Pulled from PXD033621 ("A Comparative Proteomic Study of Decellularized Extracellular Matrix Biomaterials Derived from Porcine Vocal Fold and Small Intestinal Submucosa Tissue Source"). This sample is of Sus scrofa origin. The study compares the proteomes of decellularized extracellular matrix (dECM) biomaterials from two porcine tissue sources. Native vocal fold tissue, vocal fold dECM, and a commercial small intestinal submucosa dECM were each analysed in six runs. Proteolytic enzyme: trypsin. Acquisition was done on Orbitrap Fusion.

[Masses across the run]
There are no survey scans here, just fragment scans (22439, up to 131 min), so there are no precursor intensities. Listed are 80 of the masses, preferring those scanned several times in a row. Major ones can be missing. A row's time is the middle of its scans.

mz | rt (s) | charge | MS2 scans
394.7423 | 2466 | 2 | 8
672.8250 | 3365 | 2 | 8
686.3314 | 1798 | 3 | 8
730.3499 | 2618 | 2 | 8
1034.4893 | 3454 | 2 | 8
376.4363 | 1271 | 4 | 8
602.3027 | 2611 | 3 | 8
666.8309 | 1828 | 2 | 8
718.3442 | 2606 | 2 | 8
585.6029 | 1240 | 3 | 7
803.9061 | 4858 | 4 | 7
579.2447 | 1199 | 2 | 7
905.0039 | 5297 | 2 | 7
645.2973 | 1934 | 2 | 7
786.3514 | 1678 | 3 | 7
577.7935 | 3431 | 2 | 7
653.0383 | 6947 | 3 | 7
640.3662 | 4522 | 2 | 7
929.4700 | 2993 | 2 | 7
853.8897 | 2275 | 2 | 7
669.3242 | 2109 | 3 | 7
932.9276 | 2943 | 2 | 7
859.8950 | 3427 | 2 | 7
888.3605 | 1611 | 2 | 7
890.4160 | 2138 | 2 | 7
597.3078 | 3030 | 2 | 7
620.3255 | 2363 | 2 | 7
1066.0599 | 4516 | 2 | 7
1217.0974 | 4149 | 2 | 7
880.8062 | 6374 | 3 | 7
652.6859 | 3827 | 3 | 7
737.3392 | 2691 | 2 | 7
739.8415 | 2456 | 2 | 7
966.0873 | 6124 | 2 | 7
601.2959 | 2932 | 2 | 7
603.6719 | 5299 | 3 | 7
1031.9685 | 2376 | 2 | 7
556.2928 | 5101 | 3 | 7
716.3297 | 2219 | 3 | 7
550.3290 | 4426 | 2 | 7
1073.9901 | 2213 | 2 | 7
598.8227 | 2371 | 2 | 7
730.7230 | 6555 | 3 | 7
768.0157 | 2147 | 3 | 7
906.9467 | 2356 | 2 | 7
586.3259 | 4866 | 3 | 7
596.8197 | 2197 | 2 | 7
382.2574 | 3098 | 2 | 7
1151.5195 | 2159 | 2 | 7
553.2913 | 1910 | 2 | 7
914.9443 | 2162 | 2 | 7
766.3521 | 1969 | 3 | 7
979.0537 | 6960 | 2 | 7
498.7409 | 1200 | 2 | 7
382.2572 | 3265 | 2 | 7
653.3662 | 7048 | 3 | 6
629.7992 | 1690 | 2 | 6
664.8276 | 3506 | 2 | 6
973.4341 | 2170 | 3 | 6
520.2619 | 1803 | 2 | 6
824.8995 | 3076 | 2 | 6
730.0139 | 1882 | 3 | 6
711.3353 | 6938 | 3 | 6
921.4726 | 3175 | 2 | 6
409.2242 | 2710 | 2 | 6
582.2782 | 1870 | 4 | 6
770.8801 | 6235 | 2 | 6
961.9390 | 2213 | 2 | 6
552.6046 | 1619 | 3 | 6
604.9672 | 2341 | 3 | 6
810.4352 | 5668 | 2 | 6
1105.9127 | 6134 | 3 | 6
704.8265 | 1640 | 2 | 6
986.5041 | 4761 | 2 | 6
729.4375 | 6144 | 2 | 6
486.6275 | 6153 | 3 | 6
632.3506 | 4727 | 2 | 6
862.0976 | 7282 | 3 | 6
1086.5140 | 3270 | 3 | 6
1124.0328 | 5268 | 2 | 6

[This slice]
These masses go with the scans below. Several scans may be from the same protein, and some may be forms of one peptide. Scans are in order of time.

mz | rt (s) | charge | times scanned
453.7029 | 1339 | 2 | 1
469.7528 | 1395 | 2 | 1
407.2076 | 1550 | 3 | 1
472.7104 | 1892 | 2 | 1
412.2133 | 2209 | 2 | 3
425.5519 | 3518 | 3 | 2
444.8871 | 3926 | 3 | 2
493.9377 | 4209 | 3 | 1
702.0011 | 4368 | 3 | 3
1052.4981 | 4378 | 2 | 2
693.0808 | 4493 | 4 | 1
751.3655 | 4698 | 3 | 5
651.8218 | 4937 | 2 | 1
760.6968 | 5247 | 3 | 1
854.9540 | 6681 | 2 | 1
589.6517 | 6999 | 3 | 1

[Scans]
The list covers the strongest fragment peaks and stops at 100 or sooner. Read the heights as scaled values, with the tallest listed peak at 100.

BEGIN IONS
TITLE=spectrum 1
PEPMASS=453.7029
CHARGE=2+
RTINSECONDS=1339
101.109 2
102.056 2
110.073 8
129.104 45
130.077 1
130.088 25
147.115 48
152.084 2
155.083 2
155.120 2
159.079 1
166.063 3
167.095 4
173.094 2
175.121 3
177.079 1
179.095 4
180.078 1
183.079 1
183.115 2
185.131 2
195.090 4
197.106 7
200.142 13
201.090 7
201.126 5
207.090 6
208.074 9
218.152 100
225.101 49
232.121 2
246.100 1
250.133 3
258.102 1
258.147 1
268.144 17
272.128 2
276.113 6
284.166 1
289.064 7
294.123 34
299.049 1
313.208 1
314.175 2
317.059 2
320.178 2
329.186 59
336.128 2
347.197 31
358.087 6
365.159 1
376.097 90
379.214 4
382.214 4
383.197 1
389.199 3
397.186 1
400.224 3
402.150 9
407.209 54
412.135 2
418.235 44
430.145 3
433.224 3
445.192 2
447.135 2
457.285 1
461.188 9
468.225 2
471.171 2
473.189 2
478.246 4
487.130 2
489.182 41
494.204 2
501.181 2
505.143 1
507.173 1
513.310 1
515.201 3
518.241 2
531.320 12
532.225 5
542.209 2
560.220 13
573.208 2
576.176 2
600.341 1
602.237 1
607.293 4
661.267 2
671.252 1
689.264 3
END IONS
Peptide: SHC(triox)IAEAK
Conf.: 0.90
Could also be: nothing close
Protein: Albumin (ALB, P08835)
Fragment matches:
m/z 218.152: y(2)
m/z 376.097: b(3)
m/z 329.186: y(3)-H2O
m/z 225.101: b(2)
m/z 147.115: y(1)
m/z 129.104: y(1)-H2O
m/z 418.235: y(4)
m/z 489.182: b(4)
m/z 347.197: y(3)
m/z 130.088: y(1)-NH3
m/z 560.220: b(5)
m/z 200.142: y(2)-H2O
m/z 531.320: y(5)
m/z 461.188: a(4)
m/z 402.150: int(HC(triox)I)
m/z 110.073: immonium H
m/z 289.064: int(HC(triox))
m/z 197.106: a(2)
m/z 201.090: int(AE)
m/z 207.090: b(2)-H2O
m/z 358.087: b(3)-H2O
m/z 532.225: a(5)
m/z 201.126: y(2)-NH3
m/z 400.224: y(4)-H2O
m/z 689.264: b(6)
m/z 542.209: b(5)-H2O
m/z 473.189: int(HC(triox)IA)
m/z 173.094: int(AE-CO)
m/z 336.128: b(6)-H2O²⁺
m/z 471.171: b(4)-H2O
m/z 102.056: immonium E
m/z 101.109: immonium K
m/z 314.175: int(IAE)
m/z 185.131: int(IA)
m/z 445.192: p-NH3²⁺
m/z 272.128: int(AEA)
m/z 661.267: a(6)
m/z 183.079: int(AE-H2O)
m/z 671.252: b(6)-H2O
m/z 513.310: y(5)-H2O

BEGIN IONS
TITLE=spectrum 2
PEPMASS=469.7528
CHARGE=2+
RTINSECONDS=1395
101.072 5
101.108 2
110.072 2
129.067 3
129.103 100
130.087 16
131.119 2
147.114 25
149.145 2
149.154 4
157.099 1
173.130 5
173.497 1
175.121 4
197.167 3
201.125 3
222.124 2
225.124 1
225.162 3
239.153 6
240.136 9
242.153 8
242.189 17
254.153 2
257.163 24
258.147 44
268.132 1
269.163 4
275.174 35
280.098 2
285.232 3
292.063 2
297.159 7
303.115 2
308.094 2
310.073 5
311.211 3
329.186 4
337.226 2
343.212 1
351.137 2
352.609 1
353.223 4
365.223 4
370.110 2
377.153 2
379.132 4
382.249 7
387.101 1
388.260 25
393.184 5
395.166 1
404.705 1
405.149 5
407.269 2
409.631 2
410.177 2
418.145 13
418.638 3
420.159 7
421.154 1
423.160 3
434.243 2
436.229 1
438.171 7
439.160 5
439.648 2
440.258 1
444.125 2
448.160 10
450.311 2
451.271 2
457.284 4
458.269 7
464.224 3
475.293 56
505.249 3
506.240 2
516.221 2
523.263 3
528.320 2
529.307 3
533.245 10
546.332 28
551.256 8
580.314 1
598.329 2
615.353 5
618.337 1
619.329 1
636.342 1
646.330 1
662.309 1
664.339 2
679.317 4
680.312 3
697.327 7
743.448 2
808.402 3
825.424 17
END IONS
Peptide: LKC(triox)ASIQK
Conf.: 0.65
Could also be: LKC(triox)ASLQK (0.25)
The I/L forms fit the peaks equally well.
Protein: Albumin (ALB, P08835)
Fragment matches, taking the likeliest candidate:
m/z 129.103: y(1)-H2O
m/z 475.293: y(4)
m/z 258.147: y(2)-NH3
m/z 275.174: y(2)
m/z 546.332: y(5)
m/z 147.114: y(1)
m/z 388.260: y(3)
m/z 257.163: y(2)-H2O
m/z 242.189: b(2)
m/z 825.424: y(7)
m/z 130.087: y(1)-NH3
m/z 533.245: b(5)-H2O
m/z 242.153: int(IQ)
m/z 551.256: b(5)
m/z 697.327: y(6)
m/z 438.171: int(KC(triox)AS)
m/z 458.269: y(4)-NH3
m/z 393.184: b(3)
m/z 310.073: int(C(triox)AS)
m/z 173.130: int(SI-CO)
m/z 101.072: immonium Q
m/z 679.317: y(6)-H2O
m/z 329.186: int(SIQ)
m/z 457.284: y(4)-H2O
m/z 201.125: int(SI)
m/z 464.224: b(4)
m/z 808.402: y(7)-NH3
m/z 225.162: b(2)-NH3
m/z 423.160: int(C(triox)ASI)
m/z 523.263: a(5)
m/z 529.307: y(5)-NH3
m/z 292.063: int(C(triox)AS-H2O)
m/z 351.137: int(KC(triox)A)
m/z 528.320: y(5)-H2O
m/z 280.098: int(KC(triox))
m/z 664.339: b(6)
m/z 101.108: immonium K
m/z 636.342: a(6)
m/z 646.330: b(6)-H2O
m/z 436.229: a(4)
m/z 404.705: y(7)-NH3²⁺

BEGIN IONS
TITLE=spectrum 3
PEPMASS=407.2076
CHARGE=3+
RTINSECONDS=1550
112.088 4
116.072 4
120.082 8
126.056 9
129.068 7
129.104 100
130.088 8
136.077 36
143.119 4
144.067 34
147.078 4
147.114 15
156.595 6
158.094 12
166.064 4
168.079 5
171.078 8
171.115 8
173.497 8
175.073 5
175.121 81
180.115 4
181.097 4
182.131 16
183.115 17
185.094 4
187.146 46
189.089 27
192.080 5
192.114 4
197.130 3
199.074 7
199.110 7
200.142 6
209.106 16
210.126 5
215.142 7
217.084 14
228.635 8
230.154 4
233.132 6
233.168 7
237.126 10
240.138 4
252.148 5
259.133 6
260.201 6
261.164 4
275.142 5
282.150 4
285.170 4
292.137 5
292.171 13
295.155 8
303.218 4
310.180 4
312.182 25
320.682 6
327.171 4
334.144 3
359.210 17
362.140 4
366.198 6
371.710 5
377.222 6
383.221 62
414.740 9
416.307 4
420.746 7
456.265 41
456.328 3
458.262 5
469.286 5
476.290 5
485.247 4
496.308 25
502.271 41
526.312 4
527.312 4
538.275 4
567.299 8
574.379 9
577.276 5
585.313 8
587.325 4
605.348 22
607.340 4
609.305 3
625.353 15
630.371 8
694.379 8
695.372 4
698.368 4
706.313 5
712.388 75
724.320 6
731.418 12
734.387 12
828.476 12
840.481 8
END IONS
Peptide: DTYKSEIAHR
Conf.: 0.99
Could also be: nothing close
Protein: Albumin (ALB, P08835)
Fragment matches:
m/z 175.121: y(1)
m/z 712.388: y(6)
m/z 383.221: y(3)
m/z 502.271: y(8)²⁺
m/z 136.077: immonium Y
m/z 189.089: a(2)
m/z 496.308: y(4)
m/z 312.182: y(2)
m/z 625.353: y(5)
m/z 217.084: b(2)
m/z 158.094: y(1)-NH3
m/z 840.481: y(7)
m/z 694.379: y(6)-H2O
m/z 295.155: y(2)-NH3
m/z 420.746: y(7)²⁺
m/z 199.074: b(2)-H2O
m/z 156.595: y(2)²⁺
m/z 724.320: b(6)
m/z 366.198: y(3)-NH3
m/z 706.313: b(6)-H2O
m/z 577.276: b(5)-H2O
m/z 192.114: y(3)²⁺
m/z 362.140: b(3)-H2O
m/z 240.138: y(4)-NH3²⁺
m/z 112.088: immonium R-NH3
m/z 607.340: y(5)-H2O

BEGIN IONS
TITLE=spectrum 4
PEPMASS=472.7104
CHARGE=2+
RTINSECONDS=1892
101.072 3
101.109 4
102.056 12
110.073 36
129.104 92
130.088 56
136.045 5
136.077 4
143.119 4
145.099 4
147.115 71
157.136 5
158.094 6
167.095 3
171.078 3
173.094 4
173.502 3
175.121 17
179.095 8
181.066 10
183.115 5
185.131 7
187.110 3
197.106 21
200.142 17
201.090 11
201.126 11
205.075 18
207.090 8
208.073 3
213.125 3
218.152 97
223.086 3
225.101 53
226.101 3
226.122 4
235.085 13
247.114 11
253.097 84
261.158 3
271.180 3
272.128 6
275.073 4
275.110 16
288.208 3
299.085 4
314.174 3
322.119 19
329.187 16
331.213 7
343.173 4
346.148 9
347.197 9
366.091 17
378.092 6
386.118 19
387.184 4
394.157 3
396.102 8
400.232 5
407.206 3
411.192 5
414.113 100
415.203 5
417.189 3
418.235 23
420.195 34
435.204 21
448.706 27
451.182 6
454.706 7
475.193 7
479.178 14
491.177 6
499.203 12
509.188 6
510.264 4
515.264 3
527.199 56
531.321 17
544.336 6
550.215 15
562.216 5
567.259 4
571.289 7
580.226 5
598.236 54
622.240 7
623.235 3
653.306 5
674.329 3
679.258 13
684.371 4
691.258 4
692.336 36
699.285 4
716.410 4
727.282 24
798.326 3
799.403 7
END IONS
Against scan 1, this peptide measures about 38.01 Da heavier. Shared peaks include that scan's y(1), y(2), y(3), y(4) and y(5). Moved by the same mass: that scan's b(3) to 414.113, b(4) to 527.199, b(5) to 598.236, b(6) to 727.282.
Peptide: (fo)-SHC(cm)IAEAK
Conf.: 0.85
Could also be: nothing close
Protein: Albumin (ALB, P08835)
Fragment matches:
m/z 414.113: b(3)
m/z 218.152: y(2)
m/z 129.104: y(1)-H2O
m/z 253.097: b(2)
m/z 147.115: y(1)
m/z 130.088: y(1)-NH3
m/z 527.199: b(4)
m/z 598.236: b(5)
m/z 225.101: a(2)
m/z 110.073: immonium H
m/z 692.336: y(6)
m/z 727.282: b(6)
m/z 418.235: y(4)
m/z 386.118: a(3)
m/z 200.142: y(2)-H2O
m/z 531.321: y(5)
m/z 329.187: y(3)-H2O
m/z 275.110: int(C(cm)I)
m/z 235.085: b(2)-H2O
m/z 499.203: a(4)
m/z 102.056: immonium E
m/z 247.114: int(C(cm)I-CO)
m/z 201.090: int(AE)
m/z 201.126: y(2)-NH3
m/z 346.148: int(C(cm)IA)
m/z 347.197: y(3)
m/z 396.102: b(3)-H2O
m/z 475.193: int(C(cm)IAE)
m/z 185.131: int(IA)
m/z 272.128: int(AEA)
m/z 509.188: b(4)-H2O
m/z 415.203: y(7)²⁺
m/z 157.136: int(IA-CO)
m/z 580.226: b(5)-H2O
m/z 299.085: int(HC(cm))
m/z 173.094: int(AE-CO)
m/z 699.285: a(6)
m/z 101.109: immonium K
m/z 314.174: int(IAE)
m/z 798.326: b(7)
m/z 674.329: y(6)-H2O

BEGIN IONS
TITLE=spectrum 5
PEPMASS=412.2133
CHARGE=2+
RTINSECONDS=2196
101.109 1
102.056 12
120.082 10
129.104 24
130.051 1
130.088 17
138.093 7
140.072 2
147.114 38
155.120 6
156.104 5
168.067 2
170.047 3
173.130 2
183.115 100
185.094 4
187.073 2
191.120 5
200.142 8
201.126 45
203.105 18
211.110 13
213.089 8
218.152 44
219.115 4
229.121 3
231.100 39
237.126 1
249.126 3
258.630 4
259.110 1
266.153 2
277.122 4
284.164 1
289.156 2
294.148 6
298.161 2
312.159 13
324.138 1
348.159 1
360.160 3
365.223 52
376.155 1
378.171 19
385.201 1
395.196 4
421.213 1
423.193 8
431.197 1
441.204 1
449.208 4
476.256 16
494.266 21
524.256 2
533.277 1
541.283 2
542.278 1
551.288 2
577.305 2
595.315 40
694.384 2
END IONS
Peptide: EVTEFAK
Conf.: 0.99
Could also be: nothing close
Protein: Albumin (ALB, P08835)
Fragment matches:
m/z 365.223: y(3)
m/z 201.126: a(2)
m/z 218.152: y(2)
m/z 595.315: y(5)
m/z 231.100: int(TE)
m/z 147.114: y(1)
m/z 129.104: y(1)-H2O
m/z 494.266: y(4)
m/z 378.171: int(TEF)
m/z 203.105: int(TE-CO)
m/z 130.088: y(1)-NH3
m/z 476.256: y(4)-H2O
m/z 312.159: b(3)-H2O
m/z 211.110: b(2)-H2O
m/z 102.056: a(1)
m/z 120.082: immonium F
m/z 200.142: y(2)-H2O
m/z 213.089: int(TE-H2O)
m/z 191.120: int(FA-CO)
m/z 219.115: int(FA)
m/z 449.208: int(TEFA)
m/z 277.122: int(EF)
m/z 249.126: int(EF-CO)
m/z 229.121: b(2)
m/z 360.160: int(TEF-H2O)
m/z 577.305: y(5)-H2O
m/z 289.156: y(5)-H2O²⁺
m/z 298.161: y(5)²⁺
m/z 694.384: y(6)
m/z 259.110: int(EF-H2O)
m/z 441.204: b(4)-H2O
m/z 101.109: immonium K
m/z 348.159: int(EFA)

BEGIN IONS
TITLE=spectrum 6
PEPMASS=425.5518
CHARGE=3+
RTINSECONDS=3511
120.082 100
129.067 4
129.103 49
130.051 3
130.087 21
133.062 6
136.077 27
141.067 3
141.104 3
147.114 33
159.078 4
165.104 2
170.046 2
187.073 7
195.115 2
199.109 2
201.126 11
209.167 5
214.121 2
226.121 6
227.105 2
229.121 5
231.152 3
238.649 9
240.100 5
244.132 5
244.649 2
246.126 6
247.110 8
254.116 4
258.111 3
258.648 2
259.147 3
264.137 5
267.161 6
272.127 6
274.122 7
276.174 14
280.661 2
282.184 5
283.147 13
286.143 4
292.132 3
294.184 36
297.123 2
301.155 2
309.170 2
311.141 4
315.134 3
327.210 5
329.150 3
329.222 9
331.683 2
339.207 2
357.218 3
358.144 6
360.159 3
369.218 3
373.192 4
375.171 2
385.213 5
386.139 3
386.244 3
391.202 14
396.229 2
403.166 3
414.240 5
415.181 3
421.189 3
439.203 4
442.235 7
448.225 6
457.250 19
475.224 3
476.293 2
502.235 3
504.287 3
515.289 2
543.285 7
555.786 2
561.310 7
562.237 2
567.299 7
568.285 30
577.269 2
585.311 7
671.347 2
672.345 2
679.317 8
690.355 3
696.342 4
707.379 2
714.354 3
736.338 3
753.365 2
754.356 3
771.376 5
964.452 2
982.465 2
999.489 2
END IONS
Peptide: FKDLGEQYFK
Conf.: 0.99
Could also be: nothing close
Protein: Albumin (ALB, P08835)
Fragment matches:
m/z 120.082: immonium F
m/z 129.103: y(1)-H2O
m/z 294.184: y(2)
m/z 147.114: y(1)
m/z 568.285: y(4)-NH3
m/z 136.077: immonium Y
m/z 130.087: y(1)-NH3
m/z 457.250: y(3)
m/z 391.202: b(3)
m/z 276.174: b(2)
m/z 283.147: int(YF-CO)
m/z 201.126: int(DL-CO)
m/z 567.299: y(4)-H2O
m/z 187.073: int(GE)
m/z 561.310: b(5)
m/z 585.311: y(4)
m/z 264.137: int(QY-CO)
m/z 414.240: int(KDLG)
m/z 240.100: int(EQ-H2O)
m/z 244.132: b(4)-NH3²⁺
m/z 229.121: int(DL)
m/z 771.376: y(6)
m/z 439.203: int(QYF)
m/z 696.342: y(5)-H2O
m/z 311.141: int(YF)
m/z 286.143: int(DLG)
m/z 159.078: int(GE-CO)
m/z 373.192: b(3)-H2O
m/z 315.134: int(GEQ)
m/z 292.132: int(QY)
m/z 754.356: y(6)-NH3
m/z 357.218: int(KDL)
m/z 259.147: b(2)-NH3
m/z 258.111: int(EQ)
m/z 504.287: b(4)
m/z 714.354: y(5)
m/z 690.355: b(6)
m/z 753.365: y(6)-H2O
m/z 476.293: a(4)
m/z 999.489: y(8)
m/z 555.786: y(9)-NH3²⁺
m/z 982.465: y(8)-NH3
m/z 297.123: int(GEQ-H2O)
m/z 672.345: b(6)-H2O
m/z 964.452: b(8)-NH3

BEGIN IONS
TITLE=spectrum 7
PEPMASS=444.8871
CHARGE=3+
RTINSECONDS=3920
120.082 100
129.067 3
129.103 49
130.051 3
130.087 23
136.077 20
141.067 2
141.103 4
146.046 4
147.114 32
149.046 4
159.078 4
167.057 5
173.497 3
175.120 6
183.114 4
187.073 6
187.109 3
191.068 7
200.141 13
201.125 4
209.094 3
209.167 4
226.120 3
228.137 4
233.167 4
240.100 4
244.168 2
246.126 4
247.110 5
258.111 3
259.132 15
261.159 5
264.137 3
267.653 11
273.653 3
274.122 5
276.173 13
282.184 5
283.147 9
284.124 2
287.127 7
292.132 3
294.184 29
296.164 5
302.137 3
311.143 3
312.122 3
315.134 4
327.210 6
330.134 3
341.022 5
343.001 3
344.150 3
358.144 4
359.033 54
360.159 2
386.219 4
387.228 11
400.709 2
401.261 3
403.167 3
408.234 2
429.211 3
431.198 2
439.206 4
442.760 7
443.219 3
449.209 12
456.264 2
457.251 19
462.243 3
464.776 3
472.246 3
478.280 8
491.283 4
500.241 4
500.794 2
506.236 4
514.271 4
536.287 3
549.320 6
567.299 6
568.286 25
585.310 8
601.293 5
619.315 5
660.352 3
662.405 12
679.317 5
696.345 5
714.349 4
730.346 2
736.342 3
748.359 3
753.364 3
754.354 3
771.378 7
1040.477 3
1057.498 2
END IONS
Relative to scan 6, the neutral mass is about 58.01 Da heavier. Recurring here: scan 6's y(1), y(2), y(3), y(4), y(5) and y(6). Moved by the same mass: that scan's b(3) to 449.209, b(5) to 619.315, b(6) to 748.359.
Peptide: FK(cm)DLGEQYFK
Conf.: 0.55
Could also be: nothing close
Protein: Albumin (ALB, P08835), if the peptide is right
Fragment matches:
m/z 120.082: immonium F
m/z 129.103: y(1)-H2O
m/z 147.114: y(1)
m/z 294.184: y(2)
m/z 568.286: y(4)-NH3
m/z 130.087: y(1)-NH3
m/z 136.077: immonium Y
m/z 457.251: y(3)
m/z 276.173: y(2)-H2O
m/z 449.209: b(3)
m/z 283.147: int(YF-CO)
m/z 585.310: y(4)
m/z 771.378: y(6)
m/z 567.299: y(4)-H2O
m/z 187.073: int(GE)
m/z 601.293: b(5)-H2O
m/z 696.345: y(5)-H2O
m/z 619.315: b(5)
m/z 240.100: int(EQ-H2O)
m/z 315.134: int(GEQ)
m/z 159.078: b(2)-NH3²⁺
m/z 714.349: y(5)
m/z 500.241: y(8)²⁺
m/z 264.137: int(QY-CO)
m/z 754.354: y(6)-NH3
m/z 748.359: b(6)
m/z 753.364: y(6)-H2O
m/z 472.246: int(K(cm)DLG)
m/z 292.132: int(QY)
m/z 258.111: int(EQ)
m/z 302.137: int(K(cm)D)
m/z 311.143: int(YF)
m/z 431.198: b(3)-H2O
m/z 730.346: b(6)-H2O

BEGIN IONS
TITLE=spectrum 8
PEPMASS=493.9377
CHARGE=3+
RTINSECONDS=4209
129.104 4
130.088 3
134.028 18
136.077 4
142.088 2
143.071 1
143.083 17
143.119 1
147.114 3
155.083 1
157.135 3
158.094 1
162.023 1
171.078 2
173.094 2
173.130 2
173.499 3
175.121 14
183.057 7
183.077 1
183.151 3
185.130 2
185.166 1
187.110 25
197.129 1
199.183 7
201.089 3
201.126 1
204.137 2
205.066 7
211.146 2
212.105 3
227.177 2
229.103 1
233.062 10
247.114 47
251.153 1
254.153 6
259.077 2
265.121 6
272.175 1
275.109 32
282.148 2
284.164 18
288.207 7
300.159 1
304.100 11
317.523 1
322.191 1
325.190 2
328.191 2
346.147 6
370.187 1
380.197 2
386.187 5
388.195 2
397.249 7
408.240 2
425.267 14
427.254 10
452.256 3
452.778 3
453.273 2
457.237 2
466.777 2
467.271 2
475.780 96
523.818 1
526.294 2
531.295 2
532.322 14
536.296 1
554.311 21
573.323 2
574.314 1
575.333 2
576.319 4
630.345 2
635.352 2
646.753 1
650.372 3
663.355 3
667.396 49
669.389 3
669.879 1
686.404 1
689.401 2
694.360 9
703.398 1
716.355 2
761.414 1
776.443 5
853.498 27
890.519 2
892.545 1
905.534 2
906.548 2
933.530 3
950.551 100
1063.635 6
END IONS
Peptide: AAC(cm)LLPK(cm)IEHLR
Conf.: 0.75
Could also be: nothing close
Protein: Albumin (ALB, P08835), if the peptide is right
Fragment matches:
m/z 950.551: y(7)
m/z 475.780: y(7)²⁺
m/z 667.396: y(5)
m/z 247.114: int(C(cm)L-CO)
m/z 275.109: int(C(cm)L)
m/z 853.498: y(6)
m/z 554.311: y(4)
m/z 284.164: int(PK(cm))
m/z 143.083: b(2)
m/z 425.267: y(3)
m/z 175.121: y(1)
m/z 532.322: y(8)²⁺
m/z 304.100: b(3)
m/z 427.254: y(6)²⁺
m/z 233.062: int(AC(cm))
m/z 288.207: y(2)
m/z 205.066: int(AC(cm)-CO)
m/z 199.183: int(LL-CO)
m/z 397.249: int(LPK(cm))
m/z 346.147: int(AC(cm)L)
m/z 1063.635: y(8)
m/z 776.443: int(PK(cm)IEHL)
m/z 933.530: y(7)-NH3
m/z 183.151: int(LP-CO)
m/z 663.355: int(PK(cm)IEH)
m/z 650.372: y(5)-NH3
m/z 388.195: int(C(cm)LL)
m/z 408.240: y(3)-NH3
m/z 467.271: y(7)-NH3²⁺
m/z 227.177: int(LL)
m/z 211.146: int(LP)
m/z 526.294: int(PK(cm)IE)
m/z 466.777: y(7)-H2O²⁺
m/z 380.197: int(IEH)
m/z 536.296: y(4)-H2O
m/z 158.094: y(1)-NH3
m/z 251.153: int(HL)

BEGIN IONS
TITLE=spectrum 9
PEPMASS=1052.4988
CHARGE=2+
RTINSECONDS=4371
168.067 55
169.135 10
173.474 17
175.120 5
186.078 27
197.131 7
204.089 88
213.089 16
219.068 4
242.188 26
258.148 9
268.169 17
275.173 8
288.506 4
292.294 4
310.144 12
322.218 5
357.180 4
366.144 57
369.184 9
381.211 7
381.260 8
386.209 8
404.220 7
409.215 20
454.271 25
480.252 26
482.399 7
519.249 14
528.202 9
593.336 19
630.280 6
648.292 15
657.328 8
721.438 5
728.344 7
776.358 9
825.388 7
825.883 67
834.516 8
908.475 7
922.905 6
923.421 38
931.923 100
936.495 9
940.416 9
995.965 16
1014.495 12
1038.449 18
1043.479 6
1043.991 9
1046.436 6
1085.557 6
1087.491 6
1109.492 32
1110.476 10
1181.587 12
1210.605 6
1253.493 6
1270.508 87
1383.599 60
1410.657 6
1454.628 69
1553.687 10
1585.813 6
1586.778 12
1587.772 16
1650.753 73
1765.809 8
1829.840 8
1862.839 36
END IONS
Peptide: LKPDPVALC(cm)ADFQEDEQK
Conf.: 0.99
Could also be: nothing close
Protein: Albumin (ALB, P08835)
Fragment matches:
m/z 931.923: y(16)²⁺
m/z 1270.508: y(10)
m/z 1650.753: y(14)
m/z 1454.628: y(12)
m/z 825.883: y(14)²⁺
m/z 1383.599: y(11)
m/z 923.421: y(7)
m/z 1862.839: y(16)
m/z 1109.492: y(9)
m/z 242.188: b(2)
m/z 480.252: int(PDPVA)
m/z 454.271: b(4)
m/z 409.215: int(PDPV)
m/z 593.336: int(PDPVAL)
m/z 1038.449: y(8)
m/z 268.169: int(PVA)
m/z 213.089: int(PD)
m/z 995.965: y(17)²⁺
m/z 648.292: y(5)
m/z 519.249: y(4)
m/z 1181.587: b(11)
m/z 310.144: int(PDP)
m/z 1553.687: y(13)
m/z 169.135: int(PV-CO)
m/z 258.148: y(2)-NH3
m/z 776.358: y(6)
m/z 1043.991: p-NH3²⁺
m/z 1829.840: b(16)
m/z 834.516: b(8)
m/z 275.173: y(2)
m/z 1765.809: y(15)
m/z 386.209: y(3)-H2O
m/z 404.220: y(3)
m/z 197.131: int(PV)
m/z 630.280: y(5)-H2O
m/z 1253.493: y(10)-NH3
m/z 922.905: y(16)-H2O²⁺
m/z 721.438: b(7)
m/z 322.218: b(3)-NH3

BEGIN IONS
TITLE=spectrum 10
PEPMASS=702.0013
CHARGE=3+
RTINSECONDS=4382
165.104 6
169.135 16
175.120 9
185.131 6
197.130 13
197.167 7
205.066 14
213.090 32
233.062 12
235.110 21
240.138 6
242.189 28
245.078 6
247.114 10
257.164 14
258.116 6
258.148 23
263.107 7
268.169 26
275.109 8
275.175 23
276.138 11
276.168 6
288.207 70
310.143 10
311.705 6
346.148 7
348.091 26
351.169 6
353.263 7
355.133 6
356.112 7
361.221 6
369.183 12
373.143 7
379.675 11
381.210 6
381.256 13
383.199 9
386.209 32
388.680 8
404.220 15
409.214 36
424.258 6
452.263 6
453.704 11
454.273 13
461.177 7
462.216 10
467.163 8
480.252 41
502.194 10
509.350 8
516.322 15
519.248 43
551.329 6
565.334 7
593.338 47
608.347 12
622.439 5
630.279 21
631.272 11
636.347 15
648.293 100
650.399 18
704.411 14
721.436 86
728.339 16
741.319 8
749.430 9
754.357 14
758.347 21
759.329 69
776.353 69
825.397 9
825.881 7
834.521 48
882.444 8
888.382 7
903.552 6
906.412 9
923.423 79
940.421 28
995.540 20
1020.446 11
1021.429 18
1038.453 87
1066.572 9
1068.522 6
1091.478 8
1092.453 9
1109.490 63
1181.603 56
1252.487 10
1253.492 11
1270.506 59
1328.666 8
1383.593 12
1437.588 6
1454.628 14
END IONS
Same neutral mass as scan 9, at another charge and at about the same time. The peaks in common include scan 9's y(6), y(7), y(8), y(9), y(10), y(11), y(12) and y(14)²⁺.
Peptide: LKPDPVALC(cm)ADFQEDEQK
Conf.: 0.99
Could also be: nothing close
Protein: Albumin (ALB, P08835)
Fragment matches:
m/z 648.293: y(5)
m/z 1038.453: y(8)
m/z 721.436: b(7)
m/z 923.423: y(7)
m/z 776.353: y(6)
m/z 759.329: y(6)-NH3
m/z 1109.490: y(9)
m/z 1270.506: y(10)
m/z 1181.603: b(11)
m/z 834.521: b(8)
m/z 593.338: int(PDPVAL)
m/z 519.248: y(4)
m/z 480.252: int(PDPVA)
m/z 409.214: int(PDPV)
m/z 213.090: int(PD)
m/z 386.209: y(3)-H2O
m/z 242.189: b(2)
m/z 268.169: int(PVA)
m/z 348.091: int(C(cm)AD)
m/z 275.175: y(2)
m/z 258.148: y(2)-NH3
m/z 235.110: int(DF-CO)
m/z 630.279: y(5)-H2O
m/z 758.347: y(6)-H2O
m/z 995.540: b(9)
m/z 1021.429: y(8)-NH3
m/z 650.399: b(6)
m/z 169.135: int(PV-CO)
m/z 404.220: y(3)
m/z 704.411: b(7)-NH3
m/z 257.164: y(2)-H2O
m/z 1454.628: y(12)
m/z 205.066: int(C(cm)A-CO)
m/z 381.256: int(PVAL)
m/z 197.130: int(PV)
m/z 454.273: b(4)
m/z 233.062: int(C(cm)A)
m/z 1383.593: y(11)
m/z 276.138: int(FQ)
m/z 379.675: y(6)-H2O²⁺
m/z 1253.492: y(10)-NH3
m/z 631.272: y(5)-NH3
m/z 1020.446: y(8)-H2O
m/z 453.704: y(7)-NH3²⁺
m/z 310.143: int(PDP)
m/z 462.216: y(7)²⁺
m/z 247.114: int(LC(cm)-CO)
m/z 1252.487: y(10)-H2O
m/z 1066.572: b(10)
m/z 383.199: int(DPVA)
m/z 1091.478: y(9)-H2O
m/z 275.109: int(LC(cm))
m/z 388.680: y(6)²⁺
m/z 1328.666: b(12)
m/z 263.107: int(DF)
m/z 346.148: int(ALC(cm))
m/z 825.881: y(14)²⁺
m/z 373.143: int(QED)
m/z 461.177: int(LC(cm)AD)
m/z 551.329: b(5)
m/z 361.221: b(7)²⁺
m/z 245.078: int(ED)
m/z 276.168: b(5)²⁺
m/z 185.131: int(AL)

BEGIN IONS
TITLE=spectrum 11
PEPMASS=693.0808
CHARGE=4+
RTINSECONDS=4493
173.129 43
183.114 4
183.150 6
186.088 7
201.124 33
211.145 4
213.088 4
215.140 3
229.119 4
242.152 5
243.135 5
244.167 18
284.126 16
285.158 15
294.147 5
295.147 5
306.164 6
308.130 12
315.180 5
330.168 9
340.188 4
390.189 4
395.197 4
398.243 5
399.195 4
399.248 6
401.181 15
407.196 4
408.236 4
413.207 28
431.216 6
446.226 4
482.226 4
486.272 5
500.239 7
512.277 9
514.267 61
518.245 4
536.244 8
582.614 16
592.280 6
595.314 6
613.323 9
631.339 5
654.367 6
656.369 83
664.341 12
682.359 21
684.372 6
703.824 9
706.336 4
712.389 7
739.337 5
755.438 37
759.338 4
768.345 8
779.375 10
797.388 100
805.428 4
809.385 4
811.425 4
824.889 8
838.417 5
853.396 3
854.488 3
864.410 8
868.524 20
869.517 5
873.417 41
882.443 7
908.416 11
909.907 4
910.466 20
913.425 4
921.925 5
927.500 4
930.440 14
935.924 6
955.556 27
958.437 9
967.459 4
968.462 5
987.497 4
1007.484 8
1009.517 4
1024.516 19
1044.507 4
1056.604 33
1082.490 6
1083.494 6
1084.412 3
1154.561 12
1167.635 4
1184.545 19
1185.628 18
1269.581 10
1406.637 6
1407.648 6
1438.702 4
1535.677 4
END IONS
Peptide: RDELPADLNPLEHDFVEDKEVC(cm)K
Conf.: 0.99
Could also be: nothing close
Protein: Albumin (ALB, P08835)
Fragment matches:
m/z 797.388: b(7)
m/z 514.267: b(4)
m/z 873.417: y(14)²⁺
m/z 682.359: b(6)
m/z 910.466: b(8)
m/z 1024.516: b(9)
m/z 582.614: y(14)³⁺
m/z 284.126: int(PAD)
m/z 401.181: b(3)
m/z 930.440: y(15)²⁺
m/z 664.341: y(5)
m/z 1154.561: y(9)
m/z 308.130: y(2)
m/z 908.416: y(7)
m/z 779.375: y(6)
m/z 1269.581: y(10)
m/z 703.824: y(11)²⁺
m/z 536.244: y(4)
m/z 864.410: y(14)-H2O²⁺
m/z 768.345: y(12)²⁺
m/z 824.889: y(13)²⁺
m/z 1007.484: y(8)
m/z 1407.648: y(11) M+1
m/z 183.150: int(LP-CO)
m/z 654.367: a(6)
m/z 592.280: int(PLEHD)
m/z 1406.637: y(11)
m/z 306.164: b(5)²⁺
m/z 486.272: a(4)
m/z 921.925: y(15)-NH3²⁺
m/z 243.135: int(EL)
m/z 759.338: y(12)-H2O²⁺
m/z 1044.507: b(18)-H2O²⁺
m/z 407.196: y(3)
m/z 340.188: int(ELP)
m/z 399.195: b(7)²⁺
m/z 211.145: int(LP)
m/z 390.189: y(6)²⁺
m/z 229.119: int(DL)
m/z 1535.677: y(12)
m/z 215.140: int(EL-CO)
Likely co-fragmented peptide: SLETSLVPLSDPK [z=2] - b(2) 201.124, y(2) 244.167, b(3) 330.168, b(4) 431.216, y(4) 446.226, b(6) 631.339, y(6) 656.369, y(7) 755.438, y(8) 868.524, y(9) 955.556, y(10) 1056.604

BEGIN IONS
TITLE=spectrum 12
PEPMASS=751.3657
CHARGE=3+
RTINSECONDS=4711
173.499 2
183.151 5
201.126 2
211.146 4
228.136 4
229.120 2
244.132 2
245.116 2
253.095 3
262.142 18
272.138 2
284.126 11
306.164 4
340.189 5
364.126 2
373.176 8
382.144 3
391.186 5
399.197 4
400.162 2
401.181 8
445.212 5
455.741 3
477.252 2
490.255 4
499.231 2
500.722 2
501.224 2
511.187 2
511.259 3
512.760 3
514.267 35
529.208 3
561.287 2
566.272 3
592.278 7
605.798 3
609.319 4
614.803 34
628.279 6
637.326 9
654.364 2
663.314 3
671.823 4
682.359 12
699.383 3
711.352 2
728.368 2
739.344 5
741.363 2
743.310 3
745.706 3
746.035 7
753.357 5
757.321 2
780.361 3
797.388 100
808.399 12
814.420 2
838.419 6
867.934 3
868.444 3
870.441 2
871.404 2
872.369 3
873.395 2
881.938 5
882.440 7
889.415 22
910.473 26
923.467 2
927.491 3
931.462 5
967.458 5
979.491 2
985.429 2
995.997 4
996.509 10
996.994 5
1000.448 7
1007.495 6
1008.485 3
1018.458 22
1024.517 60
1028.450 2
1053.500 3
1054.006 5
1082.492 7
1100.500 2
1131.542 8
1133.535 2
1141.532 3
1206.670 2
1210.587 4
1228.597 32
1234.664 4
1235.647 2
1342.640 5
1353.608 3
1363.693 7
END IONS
Against scan 11, this peptide measures about 517.22 Da lighter. The peaks in common include that scan's b(3), b(4), b(5)²⁺, b(6), b(7), b(7)²⁺, b(8) and b(9). Moved by the same mass, divided by the ion's charge: that scan's y(8) to 490.255 (y(4) here), y(11) to 889.415 (y(7) here), y(11)²⁺ to 445.212 (y(7)²⁺ here), y(12) to 1018.458 (y(8) here), y(13)²⁺ to 566.272 (y(9)²⁺ here).
Peptide: RDELPADLNPLEHDFVEDK
Conf.: 0.99
Could also be: nothing close
Protein: Albumin (ALB, P08835)
Fragment matches:
m/z 797.388: b(7)
m/z 1024.517: b(9)
m/z 514.267: b(4)
m/z 614.803: y(10)²⁺
m/z 1228.597: y(10)
m/z 910.473: b(8)
m/z 889.415: y(7)
m/z 1018.458: y(8)
m/z 262.142: y(2)
m/z 682.359: b(6)
m/z 808.399: b(14)²⁺
m/z 284.126: int(PAD)
m/z 637.326: y(5)
m/z 401.181: b(3)
m/z 1131.542: y(9)
m/z 373.176: y(3)-H2O
m/z 882.440: b(15)²⁺ M+1
m/z 1363.693: b(12)
m/z 746.035: p-NH3³⁺ M+1
m/z 1000.448: y(8)-H2O
m/z 592.278: int(PLEHD)
m/z 1007.495: b(9)-NH3
m/z 391.186: y(3)
m/z 183.151: int(LP-CO)
m/z 1054.006: b(18)²⁺ M+1
m/z 739.344: int(PLEHDF)
m/z 1342.640: y(11)
m/z 445.212: y(7)²⁺
m/z 931.462: b(16)²⁺
m/z 881.938: b(15)²⁺
m/z 340.189: int(ELP)
m/z 306.164: b(5)²⁺
m/z 399.197: b(7)²⁺
m/z 609.319: b(11)-NH3²⁺
m/z 1210.587: y(10)-H2O
m/z 671.823: y(11)²⁺
m/z 995.997: b(17)²⁺
m/z 1234.664: b(11)
m/z 211.146: int(LP)
m/z 228.136: int(LN)
m/z 490.255: y(4)
m/z 1053.500: b(18)²⁺
m/z 566.272: y(9)²⁺
m/z 253.095: int(HD)
m/z 745.706: p-NH3³⁺
m/z 511.259: int(PADLN)
m/z 529.208: int(EHDF)
m/z 780.361: b(7)-NH3
m/z 663.314: y(11)-NH3²⁺
m/z 455.741: b(8)²⁺
m/z 512.760: b(9)²⁺
m/z 605.798: y(10)-H2O²⁺
m/z 561.287: b(10)²⁺
m/z 654.364: a(6)
m/z 728.368: y(12)²⁺
m/z 229.120: int(DL)
m/z 272.138: b(2)
m/z 871.404: y(7)-H2O
m/z 245.116: y(2)-NH3
m/z 501.224: y(8)-NH3²⁺
m/z 500.722: y(8)-H2O²⁺
m/z 244.132: y(2)-H2O
m/z 201.126: int(DL-CO)
m/z 477.252: int(PLEH)

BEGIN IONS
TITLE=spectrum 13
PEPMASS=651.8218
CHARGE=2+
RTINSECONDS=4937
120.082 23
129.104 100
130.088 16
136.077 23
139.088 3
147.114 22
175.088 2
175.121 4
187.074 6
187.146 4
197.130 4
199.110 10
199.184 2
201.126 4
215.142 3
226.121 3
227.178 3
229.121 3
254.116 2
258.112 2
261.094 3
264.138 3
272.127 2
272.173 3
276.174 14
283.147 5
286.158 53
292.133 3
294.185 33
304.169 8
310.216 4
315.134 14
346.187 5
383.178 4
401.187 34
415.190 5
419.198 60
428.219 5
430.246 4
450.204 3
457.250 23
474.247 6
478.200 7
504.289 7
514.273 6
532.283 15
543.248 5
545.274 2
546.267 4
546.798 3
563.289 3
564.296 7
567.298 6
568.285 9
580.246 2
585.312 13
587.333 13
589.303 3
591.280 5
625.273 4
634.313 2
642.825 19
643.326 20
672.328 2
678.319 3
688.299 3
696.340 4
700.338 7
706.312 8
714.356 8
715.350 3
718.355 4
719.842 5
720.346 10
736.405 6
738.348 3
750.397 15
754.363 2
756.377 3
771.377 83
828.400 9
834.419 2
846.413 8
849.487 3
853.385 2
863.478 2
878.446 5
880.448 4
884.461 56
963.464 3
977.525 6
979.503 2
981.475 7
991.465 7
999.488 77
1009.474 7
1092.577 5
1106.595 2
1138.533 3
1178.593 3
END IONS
Against scan 6, the neutral mass is about 28.00 Da heavier. Recurring here: scan 6's y(1), y(2), y(3), y(4), y(5), y(6) and y(8). Moved by the same mass: scan 6's b(2) to 304.169, b(3) to 419.198, b(4) to 532.283, b(5) to 589.303, b(6) to 718.355.
Peptide: (fo)-FKDLGEQYFK
Conf.: 0.90
Could also be: nothing close
Protein: Albumin (ALB, P08835)
Fragment matches:
m/z 129.104: y(1)-H2O
m/z 771.377: y(6)
m/z 999.488: y(8)
m/z 419.198: b(3)
m/z 884.461: y(7)
m/z 286.158: b(2)-H2O
m/z 401.187: b(3)-H2O
m/z 294.185: y(2)
m/z 457.250: y(3)
m/z 136.077: immonium Y
m/z 120.082: immonium F
m/z 147.114: y(1)
m/z 643.326: p-H2O²⁺ M+1
m/z 642.825: p-H2O²⁺
m/z 130.088: y(1)-NH3
m/z 532.283: b(4)
m/z 315.134: int(GEQ)
m/z 276.174: a(2)
m/z 585.312: y(4)
m/z 828.400: b(7)-H2O
m/z 568.285: y(4)-NH3
m/z 714.356: y(5)
m/z 846.413: b(7)
m/z 304.169: b(2)
m/z 564.296: y(9)²⁺
m/z 991.465: b(8)-H2O
m/z 478.200: int(GEQY)
m/z 1009.474: b(8)
m/z 504.289: a(4)
m/z 700.338: b(6)-H2O
m/z 981.475: y(8)-H2O
m/z 514.273: b(4)-H2O
m/z 567.298: y(4)-H2O
m/z 187.074: int(GE)
m/z 415.190: b(7)-NH3²⁺
m/z 428.219: int(LGEQ)
m/z 201.126: int(DL-CO)
m/z 718.355: b(6)
m/z 696.340: y(5)-H2O
m/z 229.121: int(DL)
m/z 1138.533: b(9)-H2O
m/z 292.133: int(QY)
m/z 264.138: int(QY-CO)
m/z 589.303: b(5)
m/z 258.112: int(EQ)

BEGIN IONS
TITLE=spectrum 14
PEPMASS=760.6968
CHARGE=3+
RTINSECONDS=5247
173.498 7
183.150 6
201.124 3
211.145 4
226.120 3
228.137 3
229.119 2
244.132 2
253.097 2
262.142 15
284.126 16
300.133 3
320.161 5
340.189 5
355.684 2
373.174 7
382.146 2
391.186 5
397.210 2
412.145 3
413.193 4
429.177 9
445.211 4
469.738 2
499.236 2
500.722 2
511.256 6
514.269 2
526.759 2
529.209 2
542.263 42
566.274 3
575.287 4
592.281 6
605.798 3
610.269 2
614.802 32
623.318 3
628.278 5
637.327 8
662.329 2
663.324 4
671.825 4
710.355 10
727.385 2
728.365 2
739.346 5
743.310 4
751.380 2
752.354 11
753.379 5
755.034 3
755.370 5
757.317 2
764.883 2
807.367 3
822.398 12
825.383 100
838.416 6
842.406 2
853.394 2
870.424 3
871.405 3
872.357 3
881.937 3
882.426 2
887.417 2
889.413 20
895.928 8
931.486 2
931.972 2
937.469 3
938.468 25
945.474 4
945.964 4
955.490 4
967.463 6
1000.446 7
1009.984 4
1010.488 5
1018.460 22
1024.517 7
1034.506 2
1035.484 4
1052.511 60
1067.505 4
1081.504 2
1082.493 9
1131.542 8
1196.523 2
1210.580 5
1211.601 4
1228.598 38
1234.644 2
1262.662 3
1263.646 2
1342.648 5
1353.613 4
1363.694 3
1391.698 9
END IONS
Against scan 12, the neutral mass is about 27.99 Da heavier. Shared peaks include that scan's y(8), y(9), y(9)²⁺, y(10), y(10)²⁺, y(11), y(11)²⁺ and y(12)²⁺. Moved by the same mass, divided by the ion's charge: scan 12's b(2) to 300.133, b(3) to 429.177, b(4) to 542.263, b(5)²⁺ to 320.161, b(6) to 710.355.
Peptide: (fo)-RDELPADLNPLEHDFVEDK
Conf.: 0.60
Could also be: nothing close
Protein: Albumin (ALB, P08835), if the peptide is right
Fragment matches:
m/z 825.383: b(7)
m/z 1052.511: b(9)
m/z 542.263: b(4)
m/z 1228.598: y(10)
m/z 614.802: y(10)²⁺
m/z 938.468: b(8)
m/z 1018.460: y(8)
m/z 889.413: y(7)
m/z 284.126: int(PAD)
m/z 262.142: y(2)
m/z 822.398: b(14)²⁺
m/z 752.354: y(6)
m/z 710.355: b(6)
m/z 1391.698: b(12)
m/z 429.177: b(3)
m/z 1131.542: y(9)
m/z 895.928: b(15)²⁺
m/z 637.327: y(5)
m/z 1024.517: a(9)
m/z 373.174: y(3)-H2O
m/z 1000.446: y(8)-H2O
m/z 592.281: int(PLEHD)
m/z 511.256: int(PADLN)
m/z 183.150: int(LP-CO)
m/z 1010.488: b(17)²⁺ M+1
m/z 1342.648: y(11)
m/z 340.189: int(ELP)
m/z 391.186: y(3)
m/z 1210.580: y(10)-H2O
m/z 739.346: int(PLEHDF)
m/z 755.370: p-NH3³⁺ M+1
m/z 320.161: b(5)²⁺
m/z 1067.505: b(18)²⁺
m/z 671.825: y(11)²⁺
m/z 945.474: b(16)²⁺
m/z 1009.984: b(17)²⁺
m/z 445.211: y(7)²⁺
m/z 575.287: b(10)²⁺
m/z 1035.484: b(9)-NH3
m/z 413.193: b(7)²⁺
m/z 211.145: int(LP)
m/z 605.798: y(10)-H2O²⁺
m/z 228.137: int(LN)
m/z 201.124: int(DL-CO)
m/z 807.367: b(7)-H2O
m/z 1262.662: b(11)
m/z 755.034: p-NH3³⁺
m/z 623.318: b(11)-NH3²⁺
m/z 566.274: y(9)²⁺
m/z 871.405: y(7)-H2O
m/z 1363.694: a(12)
m/z 300.133: b(2)
m/z 229.119: int(DL)
m/z 500.722: y(8)-H2O²⁺
m/z 253.097: int(HD)
m/z 529.209: int(EHDF)
m/z 244.132: y(2)-H2O
m/z 1034.506: b(9)-H2O
m/z 397.210: int(LPAD)
m/z 728.365: y(12)²⁺
m/z 887.417: b(15)-NH3²⁺
m/z 514.269: a(4)
m/z 526.759: b(9)²⁺
m/z 499.236: int(HDFV)
m/z 355.684: b(6)²⁺
m/z 469.738: b(8)²⁺
m/z 764.883: b(13)²⁺

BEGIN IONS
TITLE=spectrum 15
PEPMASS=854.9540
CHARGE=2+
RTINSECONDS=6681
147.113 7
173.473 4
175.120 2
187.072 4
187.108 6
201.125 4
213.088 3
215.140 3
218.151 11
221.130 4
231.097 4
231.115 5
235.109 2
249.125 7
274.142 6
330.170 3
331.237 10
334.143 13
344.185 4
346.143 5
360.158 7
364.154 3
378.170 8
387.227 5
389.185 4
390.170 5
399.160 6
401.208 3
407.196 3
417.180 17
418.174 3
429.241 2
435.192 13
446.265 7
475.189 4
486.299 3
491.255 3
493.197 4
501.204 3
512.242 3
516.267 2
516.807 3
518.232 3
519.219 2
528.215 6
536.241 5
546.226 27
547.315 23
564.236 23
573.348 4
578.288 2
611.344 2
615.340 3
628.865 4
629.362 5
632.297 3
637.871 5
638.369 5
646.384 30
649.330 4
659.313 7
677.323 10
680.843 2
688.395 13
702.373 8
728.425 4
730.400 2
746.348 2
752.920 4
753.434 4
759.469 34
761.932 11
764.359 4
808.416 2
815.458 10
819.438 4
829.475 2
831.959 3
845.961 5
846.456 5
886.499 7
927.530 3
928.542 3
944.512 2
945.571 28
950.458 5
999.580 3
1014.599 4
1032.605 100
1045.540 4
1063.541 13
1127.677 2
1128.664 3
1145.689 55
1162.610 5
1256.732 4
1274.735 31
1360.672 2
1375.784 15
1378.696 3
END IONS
Peptide: ADFTEISK(cm)IVTDLAK
Conf.: 0.75
Could also be: nothing close
Protein: Albumin (ALB, P08835), if the peptide is right
Fragment matches:
m/z 1032.605: y(9)
m/z 1145.689: y(10)
m/z 759.469: y(7)
m/z 1274.735: y(11)
m/z 646.384: y(6)
m/z 945.571: y(8)
m/z 546.226: b(5)-H2O
m/z 564.236: b(5)
m/z 547.315: y(5)
m/z 417.180: b(4)-H2O
m/z 1375.784: y(12)
m/z 688.395: y(12)²⁺
m/z 1063.541: b(9)
m/z 435.192: b(4)
m/z 334.143: b(3)
m/z 218.151: y(2)
m/z 761.932: y(13)²⁺
m/z 331.237: y(3)
m/z 677.323: b(6)
m/z 378.170: int(FTE)
m/z 446.265: y(4)
m/z 147.113: y(1)
m/z 360.158: int(FTE-H2O)
m/z 659.313: b(6)-H2O
m/z 249.125: int(FT)
m/z 274.142: int(SK(cm))
m/z 629.362: y(6)-NH3
m/z 231.115: int(FT-H2O)
m/z 846.456: p-NH3²⁺
m/z 638.369: y(11)²⁺ M+1
m/z 536.241: a(5)
m/z 950.458: b(8)
m/z 346.143: int(DFT-H2O)
m/z 637.871: y(11)²⁺
m/z 1162.610: b(10)
m/z 387.227: int(ISK(cm))
m/z 845.961: p-H2O²⁺
m/z 493.197: int(DFTE)
m/z 764.359: b(7)
m/z 1014.599: y(9)-H2O
m/z 201.125: y(2)-NH3
m/z 752.920: y(13)-H2O²⁺
m/z 573.348: y(10)²⁺
m/z 187.072: b(2)
m/z 221.130: int(FT-CO)
m/z 344.185: int(TEI)
m/z 628.865: y(11)-H2O²⁺
m/z 649.330: a(6)
m/z 1256.732: y(11)-H2O
m/z 1045.540: b(9)-H2O
m/z 819.438: y(14)²⁺
m/z 928.542: y(8)-NH3
m/z 1128.664: y(10)-NH3
m/z 516.807: y(9)²⁺
m/z 1378.696: b(12)
m/z 364.154: int(DFT)
m/z 330.170: int(EIS)
m/z 491.255: int(FTEI)
m/z 486.299: int(SK(cm)IV)
m/z 401.208: int(TDLA)
m/z 407.196: a(4)
m/z 680.843: b(12)-H2O²⁺
m/z 1360.672: b(12)-H2O
m/z 746.348: b(7)-H2O
m/z 1127.677: y(10)-H2O
m/z 429.241: y(4)-NH3

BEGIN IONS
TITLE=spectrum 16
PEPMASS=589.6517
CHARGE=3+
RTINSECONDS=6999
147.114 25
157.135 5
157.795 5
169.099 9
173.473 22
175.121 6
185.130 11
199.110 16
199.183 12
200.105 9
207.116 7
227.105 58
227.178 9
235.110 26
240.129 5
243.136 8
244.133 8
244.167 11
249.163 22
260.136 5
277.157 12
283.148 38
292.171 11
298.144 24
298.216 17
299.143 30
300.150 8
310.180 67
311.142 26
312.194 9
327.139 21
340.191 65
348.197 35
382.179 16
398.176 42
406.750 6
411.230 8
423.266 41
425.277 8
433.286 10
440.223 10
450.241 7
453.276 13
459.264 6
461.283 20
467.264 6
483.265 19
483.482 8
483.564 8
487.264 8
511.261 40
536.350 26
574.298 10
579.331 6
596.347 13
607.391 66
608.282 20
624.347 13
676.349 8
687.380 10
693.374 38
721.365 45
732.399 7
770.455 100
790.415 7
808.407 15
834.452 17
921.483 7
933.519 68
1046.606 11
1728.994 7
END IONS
Peptide: FYAPELLYYAIIYK
Conf.: 0.99
Could also be: nothing close
Protein: Albumin (ALB, P08835)
Fragment matches:
m/z 770.455: y(6)
m/z 933.519: y(7)
m/z 310.180: y(2)
m/z 607.391: y(5)
m/z 340.191: int(PEL)
m/z 227.105: int(PE)
m/z 721.365: b(6)
m/z 398.176: int(YYA)
m/z 423.266: y(3)
m/z 511.261: int(LYYA)
m/z 283.148: a(2)
m/z 693.374: a(6)
m/z 348.197: int(YAI)
m/z 299.143: int(YY-CO)
m/z 311.142: b(2)
m/z 536.350: y(4)
m/z 235.110: int(YA)
m/z 147.114: y(1)
m/z 298.144: int(APE)
m/z 249.163: int(LY-CO)
m/z 327.139: int(YY)
m/z 608.282: b(5)
m/z 461.283: int(YAII)
m/z 834.452: b(7)
m/z 298.216: int(AII)
m/z 382.179: b(3)
m/z 199.110: int(PE-CO)
m/z 453.276: int(PELL)
m/z 277.157: int(LY)
m/z 199.183: int(LL-CO)
m/z 292.171: y(2)-H2O
m/z 1046.606: y(8)
m/z 185.130: int(AI)
m/z 440.223: int(LYY)
m/z 227.178: int(LL)
m/z 169.099: int(AP)
m/z 411.230: int(APEL)
m/z 243.136: int(EL)
m/z 207.116: int(YA-CO)
m/z 467.264: y(7)²⁺
m/z 157.135: int(AI-CO)

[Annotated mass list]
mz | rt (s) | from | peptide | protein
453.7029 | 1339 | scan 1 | SHC(triox)IAEAK | ALB
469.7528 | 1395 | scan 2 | LKC(triox)ASIQK (I or L uncertain) | ALB
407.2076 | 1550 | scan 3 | DTYKSEIAHR | ALB
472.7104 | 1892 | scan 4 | (fo)-SHC(cm)IAEAK | ALB
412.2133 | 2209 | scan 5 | EVTEFAK | ALB
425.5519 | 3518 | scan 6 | FKDLGEQYFK | ALB
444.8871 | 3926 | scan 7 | FK(cm)DLGEQYFK (uncertain) | ALB, if the peptide is right
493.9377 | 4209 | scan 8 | AAC(cm)LLPK(cm)IEHLR (uncertain) | ALB, if the peptide is right
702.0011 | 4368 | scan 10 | LKPDPVALC(cm)ADFQEDEQK | ALB
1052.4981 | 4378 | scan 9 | LKPDPVALC(cm)ADFQEDEQK | ALB
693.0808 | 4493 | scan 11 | RDELPADLNPLEHDFVEDKEVC(cm)K | ALB
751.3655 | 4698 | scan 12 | RDELPADLNPLEHDFVEDK | ALB
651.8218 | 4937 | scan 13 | (fo)-FKDLGEQYFK | ALB
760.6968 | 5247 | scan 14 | (fo)-RDELPADLNPLEHDFVEDK (uncertain) | ALB, if the peptide is right
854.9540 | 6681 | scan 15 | ADFTEISK(cm)IVTDLAK (uncertain) | ALB, if the peptide is right
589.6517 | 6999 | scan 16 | FYAPELLYYAIIYK | ALB

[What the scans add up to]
- Scans 1, 2, 3, 4, 5, 6, 9, 10, 11, 12, 13 and 16: 9 peptides of Albumin (ALB, P08835). These scans cover residues 25-44, 69-75, 139-156, 172-185, 221-228 and 310-340 of its 607 residues. Scans 7, 8, 14 and 15 may belong here too.